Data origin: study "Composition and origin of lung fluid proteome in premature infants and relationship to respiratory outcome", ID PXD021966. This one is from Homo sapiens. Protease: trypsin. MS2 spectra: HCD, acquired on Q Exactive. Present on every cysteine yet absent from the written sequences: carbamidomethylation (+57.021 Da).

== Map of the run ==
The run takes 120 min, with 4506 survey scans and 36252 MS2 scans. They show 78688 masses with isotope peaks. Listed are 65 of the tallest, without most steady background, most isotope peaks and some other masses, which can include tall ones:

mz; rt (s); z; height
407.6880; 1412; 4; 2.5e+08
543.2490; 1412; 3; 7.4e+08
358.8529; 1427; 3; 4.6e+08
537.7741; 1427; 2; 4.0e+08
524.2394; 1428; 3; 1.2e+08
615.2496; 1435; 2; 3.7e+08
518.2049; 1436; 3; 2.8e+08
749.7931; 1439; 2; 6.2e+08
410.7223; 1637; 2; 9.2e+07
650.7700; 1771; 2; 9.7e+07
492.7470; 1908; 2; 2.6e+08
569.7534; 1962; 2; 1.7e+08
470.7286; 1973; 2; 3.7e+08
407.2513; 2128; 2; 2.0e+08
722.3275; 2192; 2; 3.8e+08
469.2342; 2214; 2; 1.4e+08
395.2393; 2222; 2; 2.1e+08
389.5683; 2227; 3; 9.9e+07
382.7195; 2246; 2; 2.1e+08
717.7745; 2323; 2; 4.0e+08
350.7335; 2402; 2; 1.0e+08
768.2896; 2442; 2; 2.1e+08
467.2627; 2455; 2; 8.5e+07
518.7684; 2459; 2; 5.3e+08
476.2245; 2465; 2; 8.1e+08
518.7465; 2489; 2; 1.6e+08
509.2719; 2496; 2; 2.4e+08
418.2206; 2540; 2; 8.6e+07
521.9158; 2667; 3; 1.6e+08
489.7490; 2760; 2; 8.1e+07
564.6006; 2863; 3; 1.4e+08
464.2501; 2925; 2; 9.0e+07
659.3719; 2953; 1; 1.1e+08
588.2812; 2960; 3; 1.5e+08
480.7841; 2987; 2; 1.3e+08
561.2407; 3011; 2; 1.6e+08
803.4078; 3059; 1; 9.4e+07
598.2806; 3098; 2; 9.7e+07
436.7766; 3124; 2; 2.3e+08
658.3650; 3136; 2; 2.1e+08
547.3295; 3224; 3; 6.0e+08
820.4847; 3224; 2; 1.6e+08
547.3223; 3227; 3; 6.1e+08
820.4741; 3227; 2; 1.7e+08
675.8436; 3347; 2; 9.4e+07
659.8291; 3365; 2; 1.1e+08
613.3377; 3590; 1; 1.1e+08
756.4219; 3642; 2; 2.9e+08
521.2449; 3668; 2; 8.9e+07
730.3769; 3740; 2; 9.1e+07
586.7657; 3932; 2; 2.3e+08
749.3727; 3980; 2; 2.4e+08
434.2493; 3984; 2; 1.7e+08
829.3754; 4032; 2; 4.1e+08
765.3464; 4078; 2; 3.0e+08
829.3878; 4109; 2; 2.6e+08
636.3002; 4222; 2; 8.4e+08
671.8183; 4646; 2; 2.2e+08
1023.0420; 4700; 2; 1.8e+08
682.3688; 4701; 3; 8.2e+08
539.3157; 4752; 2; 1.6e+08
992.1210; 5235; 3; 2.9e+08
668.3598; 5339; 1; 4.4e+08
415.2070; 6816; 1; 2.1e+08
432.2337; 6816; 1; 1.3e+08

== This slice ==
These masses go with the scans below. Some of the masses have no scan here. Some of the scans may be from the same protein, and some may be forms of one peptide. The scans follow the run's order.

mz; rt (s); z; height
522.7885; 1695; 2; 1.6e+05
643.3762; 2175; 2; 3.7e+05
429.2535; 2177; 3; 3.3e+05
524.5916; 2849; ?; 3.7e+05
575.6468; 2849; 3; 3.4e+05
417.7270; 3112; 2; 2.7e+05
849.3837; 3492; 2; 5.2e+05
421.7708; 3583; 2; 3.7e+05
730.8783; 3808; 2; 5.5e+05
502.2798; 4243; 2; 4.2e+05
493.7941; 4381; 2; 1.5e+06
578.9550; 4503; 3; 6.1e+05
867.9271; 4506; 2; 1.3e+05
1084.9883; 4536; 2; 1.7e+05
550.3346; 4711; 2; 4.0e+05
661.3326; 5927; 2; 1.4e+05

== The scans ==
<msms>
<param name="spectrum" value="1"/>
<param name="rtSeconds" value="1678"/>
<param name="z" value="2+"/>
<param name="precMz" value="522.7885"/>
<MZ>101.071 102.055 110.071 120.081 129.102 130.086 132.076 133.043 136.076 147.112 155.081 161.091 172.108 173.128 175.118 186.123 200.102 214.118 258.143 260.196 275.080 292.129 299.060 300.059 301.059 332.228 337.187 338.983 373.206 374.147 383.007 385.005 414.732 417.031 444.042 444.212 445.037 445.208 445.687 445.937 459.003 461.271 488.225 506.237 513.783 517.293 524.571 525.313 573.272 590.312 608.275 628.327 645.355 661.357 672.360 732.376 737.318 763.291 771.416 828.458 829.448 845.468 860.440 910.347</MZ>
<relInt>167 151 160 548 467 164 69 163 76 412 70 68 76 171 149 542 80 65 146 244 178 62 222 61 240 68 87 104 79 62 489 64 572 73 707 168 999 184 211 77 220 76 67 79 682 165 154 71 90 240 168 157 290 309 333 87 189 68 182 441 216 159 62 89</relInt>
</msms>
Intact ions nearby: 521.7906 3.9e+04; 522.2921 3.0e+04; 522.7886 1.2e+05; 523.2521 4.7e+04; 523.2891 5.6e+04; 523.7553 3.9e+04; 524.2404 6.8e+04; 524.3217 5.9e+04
What it could be:
- QATVQELQK, 0.65
- something unlisted, 0.35
Source protein: Coronin-1A (CORO1A, P31146), if the peptide is right
Fragment assignments: 101.071 a1; 102.055 immonium E; 129.102 y1-H2O; 130.086 y1-NH3; 147.112 y1; 172.108 a2; 200.102 b2; 258.143 y2-NH3; 513.783 prec-H2O²⁺; 517.293 y4; 628.327 y5-NH3; 645.355 y5; 845.468 y7

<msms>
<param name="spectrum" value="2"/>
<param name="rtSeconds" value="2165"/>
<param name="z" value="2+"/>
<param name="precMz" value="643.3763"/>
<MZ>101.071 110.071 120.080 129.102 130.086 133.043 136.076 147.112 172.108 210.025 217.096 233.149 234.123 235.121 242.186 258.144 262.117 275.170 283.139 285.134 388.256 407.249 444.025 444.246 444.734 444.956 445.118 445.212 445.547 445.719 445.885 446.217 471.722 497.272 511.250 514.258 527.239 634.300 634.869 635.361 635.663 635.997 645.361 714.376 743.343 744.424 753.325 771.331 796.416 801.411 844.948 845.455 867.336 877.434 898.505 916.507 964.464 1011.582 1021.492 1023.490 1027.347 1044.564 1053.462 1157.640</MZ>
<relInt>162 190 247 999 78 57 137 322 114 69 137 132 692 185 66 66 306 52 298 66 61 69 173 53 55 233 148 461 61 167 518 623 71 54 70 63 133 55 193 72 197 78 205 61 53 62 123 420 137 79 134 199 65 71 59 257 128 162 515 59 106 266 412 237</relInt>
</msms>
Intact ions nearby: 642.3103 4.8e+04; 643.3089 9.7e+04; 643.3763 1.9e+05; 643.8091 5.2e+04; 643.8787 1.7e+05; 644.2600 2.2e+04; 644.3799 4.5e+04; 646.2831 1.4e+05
What it could be:
- KLQATVQELQK, 0.99
Source protein: Coronin-1A (CORO1A, P31146)
Fragment assignments: 101.071 immonium Q; 129.102 y1-H2O; 130.086 y1-NH3; 147.112 y1; 242.186 b2; 258.144 y2-NH3; 275.170 y2; 388.256 y3; 634.869 prec-NH3²⁺; 645.361 y5; 744.424 y6; 898.505 b8; 916.507 y8; 1011.582 b9; 1044.564 y9; 1157.640 y10

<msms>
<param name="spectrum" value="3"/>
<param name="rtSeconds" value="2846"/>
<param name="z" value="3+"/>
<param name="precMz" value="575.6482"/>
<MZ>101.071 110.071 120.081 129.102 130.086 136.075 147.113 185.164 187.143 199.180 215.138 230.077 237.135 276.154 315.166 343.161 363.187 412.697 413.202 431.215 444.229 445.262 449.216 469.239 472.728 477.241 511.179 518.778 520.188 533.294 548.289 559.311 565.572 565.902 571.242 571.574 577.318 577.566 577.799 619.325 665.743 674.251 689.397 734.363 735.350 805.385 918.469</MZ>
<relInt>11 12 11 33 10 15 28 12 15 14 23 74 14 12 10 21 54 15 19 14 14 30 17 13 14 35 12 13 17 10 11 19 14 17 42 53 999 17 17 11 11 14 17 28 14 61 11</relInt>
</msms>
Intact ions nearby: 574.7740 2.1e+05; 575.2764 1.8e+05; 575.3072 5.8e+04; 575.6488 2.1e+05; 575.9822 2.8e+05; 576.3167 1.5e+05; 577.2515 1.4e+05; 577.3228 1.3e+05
What it could be:
- DKSQIHDIVLVGGSTR, 0.40
- something unlisted, 0.60
Source protein: Heat shock cognate 71 kDa protein (HSPA8, P11142), if the peptide is right
Fragment assignments: 101.071 immonium Q; 110.071 immonium H; 412.697 b7²⁺; 469.239 b8²⁺; 477.241 y5; 518.778 b9²⁺; 577.318 y11²⁺; 689.397 y7

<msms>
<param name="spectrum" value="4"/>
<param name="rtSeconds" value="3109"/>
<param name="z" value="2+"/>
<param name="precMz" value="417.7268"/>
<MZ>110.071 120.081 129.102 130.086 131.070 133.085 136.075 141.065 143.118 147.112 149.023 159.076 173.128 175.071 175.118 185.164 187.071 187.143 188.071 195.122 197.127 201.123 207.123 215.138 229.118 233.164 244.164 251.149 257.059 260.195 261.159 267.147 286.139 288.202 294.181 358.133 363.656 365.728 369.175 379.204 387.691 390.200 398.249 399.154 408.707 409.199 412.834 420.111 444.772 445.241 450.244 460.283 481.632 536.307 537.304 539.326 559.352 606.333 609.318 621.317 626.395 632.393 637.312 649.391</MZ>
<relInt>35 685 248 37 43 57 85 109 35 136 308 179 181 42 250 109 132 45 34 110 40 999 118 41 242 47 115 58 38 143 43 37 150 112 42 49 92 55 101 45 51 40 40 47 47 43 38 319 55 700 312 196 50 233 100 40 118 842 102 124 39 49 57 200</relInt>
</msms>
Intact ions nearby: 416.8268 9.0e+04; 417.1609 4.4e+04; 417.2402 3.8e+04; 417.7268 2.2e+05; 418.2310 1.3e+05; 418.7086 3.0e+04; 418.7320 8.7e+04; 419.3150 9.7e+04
What it could be:
- DIGVAGFR, 0.95
Source protein: Alpha-amylase 1A (AMY1A, P0DUB6) (or a close relative)
Fragment assignments: 120.081 immonium F; 175.118 y1; 201.123 a2; 229.118 b2; 286.139 b3; 379.204 y3; 450.244 y4; 606.333 y6

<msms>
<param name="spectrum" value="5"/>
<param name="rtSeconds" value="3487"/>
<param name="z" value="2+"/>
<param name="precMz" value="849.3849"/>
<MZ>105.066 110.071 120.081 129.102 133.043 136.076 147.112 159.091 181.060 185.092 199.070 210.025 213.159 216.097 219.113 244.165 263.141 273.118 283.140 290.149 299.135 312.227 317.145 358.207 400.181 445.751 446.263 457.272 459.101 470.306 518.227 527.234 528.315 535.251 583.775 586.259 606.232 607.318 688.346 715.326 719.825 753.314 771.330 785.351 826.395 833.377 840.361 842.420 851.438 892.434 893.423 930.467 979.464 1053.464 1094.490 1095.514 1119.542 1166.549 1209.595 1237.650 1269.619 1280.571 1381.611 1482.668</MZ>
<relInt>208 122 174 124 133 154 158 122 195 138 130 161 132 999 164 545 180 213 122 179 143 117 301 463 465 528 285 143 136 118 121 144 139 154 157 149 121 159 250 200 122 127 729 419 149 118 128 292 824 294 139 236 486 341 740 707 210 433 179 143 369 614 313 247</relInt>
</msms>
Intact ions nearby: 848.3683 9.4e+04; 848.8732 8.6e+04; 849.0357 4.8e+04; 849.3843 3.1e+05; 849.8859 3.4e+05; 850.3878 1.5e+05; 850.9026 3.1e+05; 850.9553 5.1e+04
What it could be:
- SQTTWDSGFCAVNPK, 0.99
Source protein: Coronin-1A (CORO1A, P31146)
Fragment assignments: 120.081 immonium F; 129.102 y1-H2O; 133.043 immonium C(cam); 147.112 y1; 159.091 immonium W; 199.070 b2-NH3; 216.097 b2; 244.165 y2; 299.135 b3-H2O; 317.145 b3; 358.207 y3; 400.181 b4-H2O; 457.272 y4; 528.315 y5; 586.259 b5-H2O; 688.346 y6; 892.434 y8; 979.464 y9; 1094.490 y10; 1280.571 y11; 1381.611 y12; 1482.668 y13

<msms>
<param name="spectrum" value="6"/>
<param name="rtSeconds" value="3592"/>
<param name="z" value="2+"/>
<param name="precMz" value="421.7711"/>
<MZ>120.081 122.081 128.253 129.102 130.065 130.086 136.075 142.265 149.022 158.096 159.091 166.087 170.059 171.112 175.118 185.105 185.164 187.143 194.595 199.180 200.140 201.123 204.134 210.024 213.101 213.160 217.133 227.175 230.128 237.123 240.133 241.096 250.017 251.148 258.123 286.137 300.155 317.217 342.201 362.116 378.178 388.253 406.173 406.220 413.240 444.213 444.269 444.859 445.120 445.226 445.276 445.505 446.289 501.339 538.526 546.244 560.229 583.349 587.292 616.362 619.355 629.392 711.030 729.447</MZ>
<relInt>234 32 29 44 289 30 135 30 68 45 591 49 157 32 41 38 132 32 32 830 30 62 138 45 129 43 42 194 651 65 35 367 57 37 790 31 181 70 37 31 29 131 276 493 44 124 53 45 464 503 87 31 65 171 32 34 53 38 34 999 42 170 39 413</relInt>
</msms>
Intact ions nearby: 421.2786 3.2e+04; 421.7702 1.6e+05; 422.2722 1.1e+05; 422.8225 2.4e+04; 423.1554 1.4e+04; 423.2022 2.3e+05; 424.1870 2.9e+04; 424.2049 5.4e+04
What it could be:
- LLDLALGK, 0.99
Source protein: Alpha-amylase 1A (AMY1A, P0DUB6)
Fragment assignments: 129.102 y1-H2O; 130.086 y1-NH3; 199.180 a2; 204.134 y2; 227.175 b2; 300.155 int(DLA); 317.217 y3; 342.201 b3; 388.253 y4; 413.240 int(LDLA); 501.339 y5; 616.362 y6; 729.447 y7

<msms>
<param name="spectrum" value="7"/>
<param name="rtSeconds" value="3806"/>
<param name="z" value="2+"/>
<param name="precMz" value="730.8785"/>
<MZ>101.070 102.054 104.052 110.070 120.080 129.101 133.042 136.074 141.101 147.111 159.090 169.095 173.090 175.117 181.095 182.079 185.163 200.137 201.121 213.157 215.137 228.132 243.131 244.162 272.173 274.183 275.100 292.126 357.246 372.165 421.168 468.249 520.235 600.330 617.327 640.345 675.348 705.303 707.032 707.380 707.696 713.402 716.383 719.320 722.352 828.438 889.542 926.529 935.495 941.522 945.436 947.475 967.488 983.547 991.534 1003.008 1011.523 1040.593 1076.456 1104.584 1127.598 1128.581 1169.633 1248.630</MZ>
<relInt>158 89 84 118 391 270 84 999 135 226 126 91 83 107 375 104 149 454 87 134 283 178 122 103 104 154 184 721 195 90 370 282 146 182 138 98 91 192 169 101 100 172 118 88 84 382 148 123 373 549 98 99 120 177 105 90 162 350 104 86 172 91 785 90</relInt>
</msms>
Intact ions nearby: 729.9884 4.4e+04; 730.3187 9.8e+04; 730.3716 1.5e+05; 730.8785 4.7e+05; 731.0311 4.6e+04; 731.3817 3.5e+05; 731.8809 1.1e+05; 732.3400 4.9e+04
What it could be:
- YQEVIDLGGEPIK, 0.99
Source protein: Alpha-amylase 1A (AMY1A, P0DUB6) (or a close relative)
Fragment assignments: 101.070 immonium Q; 102.054 immonium E; 129.101 y1-H2O; 136.074 immonium Y; 147.111 y1; 185.163 int(VI-CO); 213.157 int(VI); 228.132 int(LGG); 275.100 b2-NH3; 292.126 b2; 357.246 y3; 421.168 b3; 520.235 b4; 600.330 y6; 640.345 y12-H2O²⁺; 828.438 y8; 941.522 y9; 1040.593 y10; 1169.633 y11

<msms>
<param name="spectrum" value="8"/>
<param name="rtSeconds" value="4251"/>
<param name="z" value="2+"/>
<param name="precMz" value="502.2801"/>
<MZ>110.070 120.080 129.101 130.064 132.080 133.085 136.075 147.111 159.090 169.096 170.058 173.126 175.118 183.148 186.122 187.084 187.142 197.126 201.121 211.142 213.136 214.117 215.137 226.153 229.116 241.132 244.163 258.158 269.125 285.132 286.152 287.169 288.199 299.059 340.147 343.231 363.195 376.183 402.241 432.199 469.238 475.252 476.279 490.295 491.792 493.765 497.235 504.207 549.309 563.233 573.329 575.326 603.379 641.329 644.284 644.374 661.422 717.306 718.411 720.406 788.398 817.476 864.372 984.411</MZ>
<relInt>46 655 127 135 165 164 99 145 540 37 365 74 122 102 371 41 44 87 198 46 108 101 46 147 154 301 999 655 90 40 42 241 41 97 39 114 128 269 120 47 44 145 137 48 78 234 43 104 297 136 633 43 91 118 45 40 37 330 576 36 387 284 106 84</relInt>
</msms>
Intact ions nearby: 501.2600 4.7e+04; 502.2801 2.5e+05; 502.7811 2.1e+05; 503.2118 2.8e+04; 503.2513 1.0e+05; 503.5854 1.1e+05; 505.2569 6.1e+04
What it could be:
- WVDLFVPK, 0.99
Source protein: Thyroxine-binding globulin (SERPINA7, P05543)
Fragment assignments: 120.080 immonium F; 129.101 y1-H2O; 147.111 y1; 159.090 immonium W; 226.153 y2-H2O; 244.163 y2; 258.158 a2; 286.152 b2; 343.231 y3; 376.183 int(DLF); 475.252 int(VDLF); 490.295 y4; 493.765 prec-NH3²⁺; 603.379 y5; 718.411 y6; 817.476 y7

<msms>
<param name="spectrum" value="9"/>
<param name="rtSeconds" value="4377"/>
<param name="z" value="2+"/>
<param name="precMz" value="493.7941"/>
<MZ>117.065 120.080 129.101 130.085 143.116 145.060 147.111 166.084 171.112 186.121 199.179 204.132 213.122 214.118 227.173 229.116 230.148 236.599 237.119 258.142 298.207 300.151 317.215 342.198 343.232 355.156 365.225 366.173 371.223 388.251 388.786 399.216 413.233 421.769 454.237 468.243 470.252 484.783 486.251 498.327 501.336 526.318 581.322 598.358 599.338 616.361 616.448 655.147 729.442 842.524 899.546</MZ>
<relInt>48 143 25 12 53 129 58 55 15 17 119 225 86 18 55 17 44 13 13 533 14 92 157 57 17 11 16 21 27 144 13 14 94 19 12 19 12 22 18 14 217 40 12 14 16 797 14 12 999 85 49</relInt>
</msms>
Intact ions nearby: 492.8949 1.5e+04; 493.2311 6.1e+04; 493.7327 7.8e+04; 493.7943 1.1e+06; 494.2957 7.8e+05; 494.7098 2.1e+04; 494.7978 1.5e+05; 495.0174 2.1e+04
Relative to scan 6, this peptide measures about 144.05 Da heavier. Shared peaks include scan 6's y2, y3, y4, y5, y6 and y7. Moved by the same mass: scan 6's b2 to 371.223 (b4 here), b3 to 486.251 (b5 here).
What it could be:
- SGLLDLALGK, 0.99
Source protein: Alpha-amylase 1A (AMY1A, P0DUB6)
Fragment assignments: 117.065 a2; 129.101 y1-H2O; 130.085 y1-NH3; 143.116 int(GL-CO); 145.060 b2; 147.111 y1; 171.112 int(GL); 186.121 y2-H2O; 199.179 int(LL-CO); 204.132 y2; 227.173 int(LL); 229.116 int(LD); 230.148 a3; 258.142 b3; 300.151 int(DLA); 317.215 y3; 342.198 int(LLD); 343.232 a4; 365.225 y7²⁺; 371.223 b4; 388.251 y4; 413.233 int(LDLA); 421.769 y8²⁺; 468.243 b5-H2O; 484.783 prec-H2O²⁺; 486.251 b5; 501.336 y5; 581.322 b6-H2O; 599.338 b6; 616.361 y6; 729.442 y7; 842.524 y8; 899.546 y9

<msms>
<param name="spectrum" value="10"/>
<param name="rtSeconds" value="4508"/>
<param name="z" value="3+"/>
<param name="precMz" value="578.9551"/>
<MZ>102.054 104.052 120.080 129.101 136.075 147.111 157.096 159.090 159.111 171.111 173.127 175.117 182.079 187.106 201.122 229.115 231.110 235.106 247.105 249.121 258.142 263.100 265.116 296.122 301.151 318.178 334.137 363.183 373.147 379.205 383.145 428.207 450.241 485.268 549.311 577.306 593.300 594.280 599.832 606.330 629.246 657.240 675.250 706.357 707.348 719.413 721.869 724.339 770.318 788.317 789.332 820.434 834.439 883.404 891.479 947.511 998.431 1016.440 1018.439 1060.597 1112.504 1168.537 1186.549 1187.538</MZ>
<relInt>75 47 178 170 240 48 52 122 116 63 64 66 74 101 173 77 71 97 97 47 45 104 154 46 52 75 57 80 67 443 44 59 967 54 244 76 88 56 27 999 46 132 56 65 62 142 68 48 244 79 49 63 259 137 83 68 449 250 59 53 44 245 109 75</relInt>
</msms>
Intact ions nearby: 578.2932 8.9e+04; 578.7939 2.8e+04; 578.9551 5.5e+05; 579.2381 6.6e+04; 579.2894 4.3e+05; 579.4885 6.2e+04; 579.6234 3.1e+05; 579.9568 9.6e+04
Relative to scan 4, this peptide measures about 900.40 Da heavier. Recurring here: that scan's y1, y3, y4 and y6. Shifted by that mass: scan 4's b3 to 1186.549 (b10 here).
What it could be:
- EYMNHLIDIGVAGFR, 0.99
Source protein: Alpha-amylase 1A (AMY1A, P0DUB6) (or a close relative)
Fragment assignments: 102.054 a1; 104.052 immonium M; 120.080 immonium F; 129.101 int(GV-CO); 136.075 immonium Y; 157.096 int(GV); 171.111 int(IG); 175.117 y1; 201.122 int(ID-CO); 229.115 int(ID); 265.116 a2; 379.205 y3; 383.145 int(MNH); 450.241 y4; 549.311 y5; 606.330 y6; 657.240 b5-H2O; 675.250 b5; 719.413 y7; 721.869 y13²⁺; 770.318 b6-H2O; 834.439 y8; 883.404 b7-H2O; 998.431 b8-H2O; 1016.440 b8; 1060.597 y10; 1112.504 b9-NH3; 1168.537 b10-H2O; 1186.549 b10

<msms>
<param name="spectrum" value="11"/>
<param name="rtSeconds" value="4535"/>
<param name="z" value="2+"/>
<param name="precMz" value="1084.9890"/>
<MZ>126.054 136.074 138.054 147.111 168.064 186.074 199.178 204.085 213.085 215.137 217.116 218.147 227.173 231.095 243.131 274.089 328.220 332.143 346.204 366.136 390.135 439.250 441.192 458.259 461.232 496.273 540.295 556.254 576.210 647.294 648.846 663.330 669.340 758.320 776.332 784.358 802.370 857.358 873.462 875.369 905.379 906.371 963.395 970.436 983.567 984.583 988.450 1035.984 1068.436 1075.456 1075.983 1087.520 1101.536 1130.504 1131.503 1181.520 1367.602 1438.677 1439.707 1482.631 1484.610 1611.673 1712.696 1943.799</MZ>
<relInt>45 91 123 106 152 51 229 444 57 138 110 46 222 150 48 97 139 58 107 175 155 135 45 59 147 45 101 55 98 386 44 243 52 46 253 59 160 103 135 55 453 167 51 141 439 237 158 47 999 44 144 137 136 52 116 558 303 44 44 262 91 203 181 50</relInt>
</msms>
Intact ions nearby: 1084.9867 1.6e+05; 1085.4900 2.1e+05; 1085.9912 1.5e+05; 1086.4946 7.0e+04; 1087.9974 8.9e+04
What it could be:
- LLTETEDWLYEEGEDQAK, 0.99
Source protein: Heat shock protein 105 kDa (HSPH1, Q92598)
Fragment assignments: 136.074 immonium Y; 147.111 y1; 199.178 a2; 213.085 int(TE-H2O); 215.137 int(LT); 218.147 y2; 227.173 b2; 231.095 int(TE); 328.220 b3; 332.143 int(TET); 346.204 y3; 439.250 b4-H2O; 461.232 y4; 540.295 b5-H2O; 647.294 y6; 669.340 b6-H2O; 758.320 y7-H2O; 776.332 y7; 784.358 b7-H2O; 802.370 b7; 905.379 y8; 963.395 y16-NH3²⁺; 970.436 b8-H2O; 988.450 b8; 1068.436 y9; 1075.983 prec-H2O²⁺; 1101.536 b9; 1181.520 y10; 1367.602 y11; 1482.631 y12; 1611.673 y13; 1712.696 y14

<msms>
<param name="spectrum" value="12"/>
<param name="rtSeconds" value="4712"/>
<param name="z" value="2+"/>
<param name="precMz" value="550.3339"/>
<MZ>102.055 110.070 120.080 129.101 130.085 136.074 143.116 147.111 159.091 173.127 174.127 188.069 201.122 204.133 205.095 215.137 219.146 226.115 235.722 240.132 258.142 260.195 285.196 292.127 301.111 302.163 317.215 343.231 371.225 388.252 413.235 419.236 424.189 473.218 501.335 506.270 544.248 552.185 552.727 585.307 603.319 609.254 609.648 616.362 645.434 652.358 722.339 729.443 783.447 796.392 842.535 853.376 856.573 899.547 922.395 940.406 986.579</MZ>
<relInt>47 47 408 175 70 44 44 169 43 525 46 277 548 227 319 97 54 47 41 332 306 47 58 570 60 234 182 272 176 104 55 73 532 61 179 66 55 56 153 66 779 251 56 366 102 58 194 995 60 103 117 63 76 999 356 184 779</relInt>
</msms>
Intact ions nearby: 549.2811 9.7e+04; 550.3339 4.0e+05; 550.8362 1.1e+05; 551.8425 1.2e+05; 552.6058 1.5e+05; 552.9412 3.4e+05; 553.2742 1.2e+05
Relative to scan 9, the neutral mass is about 113.08 Da heavier. Recurring here: that scan's y2, y3, y4, y5, y6, y7, y8 and y9. Shifted by that mass: scan 9's b2 to 258.142 (b3 here), b3 to 371.225 (b4 here).
What it could be:
- LSGLLDLALGK, 0.99
Source protein: Alpha-amylase 1A (AMY1A, P0DUB6)
Fragment assignments: 129.101 y1-H2O; 130.085 y1-NH3; 147.111 y1; 173.127 a2; 201.122 b2; 204.133 y2; 240.132 b3-H2O; 258.142 b3; 317.215 y3; 343.231 a4; 371.225 b4; 388.252 y4; 413.235 int(LDLA); 501.335 y5; 616.362 y6; 729.443 y7; 783.447 b8; 842.535 y8; 899.547 y9; 986.579 y10

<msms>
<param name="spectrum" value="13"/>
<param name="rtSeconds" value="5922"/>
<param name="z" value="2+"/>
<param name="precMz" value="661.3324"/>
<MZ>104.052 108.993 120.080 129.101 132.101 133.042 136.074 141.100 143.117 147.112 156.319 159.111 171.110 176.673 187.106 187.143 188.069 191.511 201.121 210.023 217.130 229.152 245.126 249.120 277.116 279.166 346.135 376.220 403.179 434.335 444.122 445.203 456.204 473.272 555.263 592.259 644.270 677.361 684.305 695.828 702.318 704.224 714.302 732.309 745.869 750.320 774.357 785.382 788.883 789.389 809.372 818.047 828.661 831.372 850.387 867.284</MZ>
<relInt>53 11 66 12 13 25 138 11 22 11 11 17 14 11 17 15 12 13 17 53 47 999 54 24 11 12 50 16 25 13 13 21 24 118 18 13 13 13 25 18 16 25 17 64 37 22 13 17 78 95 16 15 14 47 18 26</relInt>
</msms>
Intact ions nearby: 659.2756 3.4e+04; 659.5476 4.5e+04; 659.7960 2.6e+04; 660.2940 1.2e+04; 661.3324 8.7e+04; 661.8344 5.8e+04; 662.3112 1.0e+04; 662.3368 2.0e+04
What it could be:
- EFSVTDAVPFPI, 0.99
Source protein: Heat shock protein 105 kDa (HSPH1, Q92598)
Fragment assignments: 120.080 immonium F; 132.101 y1; 143.117 int(AV-CO); 159.111 int(SV-CO); 171.110 int(AV); 187.106 int(SV); 201.121 int(VT); 217.130 int(PF-CO); 229.152 y2; 245.126 int(PF); 249.120 a2; 277.116 b2; 346.135 b3-H2O; 376.220 y3; 403.179 int(SVTD); 445.203 b4-H2O; 473.272 y4; 732.309 b7-H2O; 750.320 b7

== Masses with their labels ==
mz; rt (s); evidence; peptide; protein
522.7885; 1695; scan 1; QATVQELQK (uncertain); CORO1A, if the peptide is right
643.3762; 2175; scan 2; KLQATVQELQK; CORO1A
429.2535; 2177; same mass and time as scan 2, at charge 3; KLQATVQELQK; CORO1A
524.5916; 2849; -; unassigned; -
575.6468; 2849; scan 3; DKSQIHDIVLVGGSTR (only a guess); HSPA8, if the peptide is right
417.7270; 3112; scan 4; DIGVAGFR; AMY1A (or a close relative)
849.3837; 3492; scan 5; SQTTWDSGFCAVNPK; CORO1A
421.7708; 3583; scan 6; LLDLALGK; AMY1A
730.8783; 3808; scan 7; YQEVIDLGGEPIK; AMY1A (or a close relative)
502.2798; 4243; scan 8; WVDLFVPK; SERPINA7
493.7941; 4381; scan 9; SGLLDLALGK; AMY1A
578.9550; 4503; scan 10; EYMNHLIDIGVAGFR; AMY1A (or a close relative)
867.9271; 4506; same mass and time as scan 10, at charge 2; EYMNHLIDIGVAGFR; AMY1A (or a close relative)
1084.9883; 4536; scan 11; LLTETEDWLYEEGEDQAK; HSPH1
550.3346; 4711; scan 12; LSGLLDLALGK; AMY1A
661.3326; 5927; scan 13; EFSVTDAVPFPI; HSPH1

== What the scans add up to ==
- Scans 2 and 5: 2 peptides of Coronin-1A (CORO1A, P31146). These scans cover residues 31-45 and 439-449 of its 461 residues. Scan 1 may belong here too.
- Scans 4, 6, 7, 9, 10 and 12: 6 peptides of Alpha-amylase 1A (AMY1A, P0DUB6). These scans cover residues 177-187, 196-210 and 246-258 of its 511 residues. 3 of the peptides could also come from a close relative.
- Scans 11 and 13: 2 peptides of Heat shock protein 105 kDa (HSPH1, Q92598). These scans cover residues 391-402 and 668-685 of its 858 residues.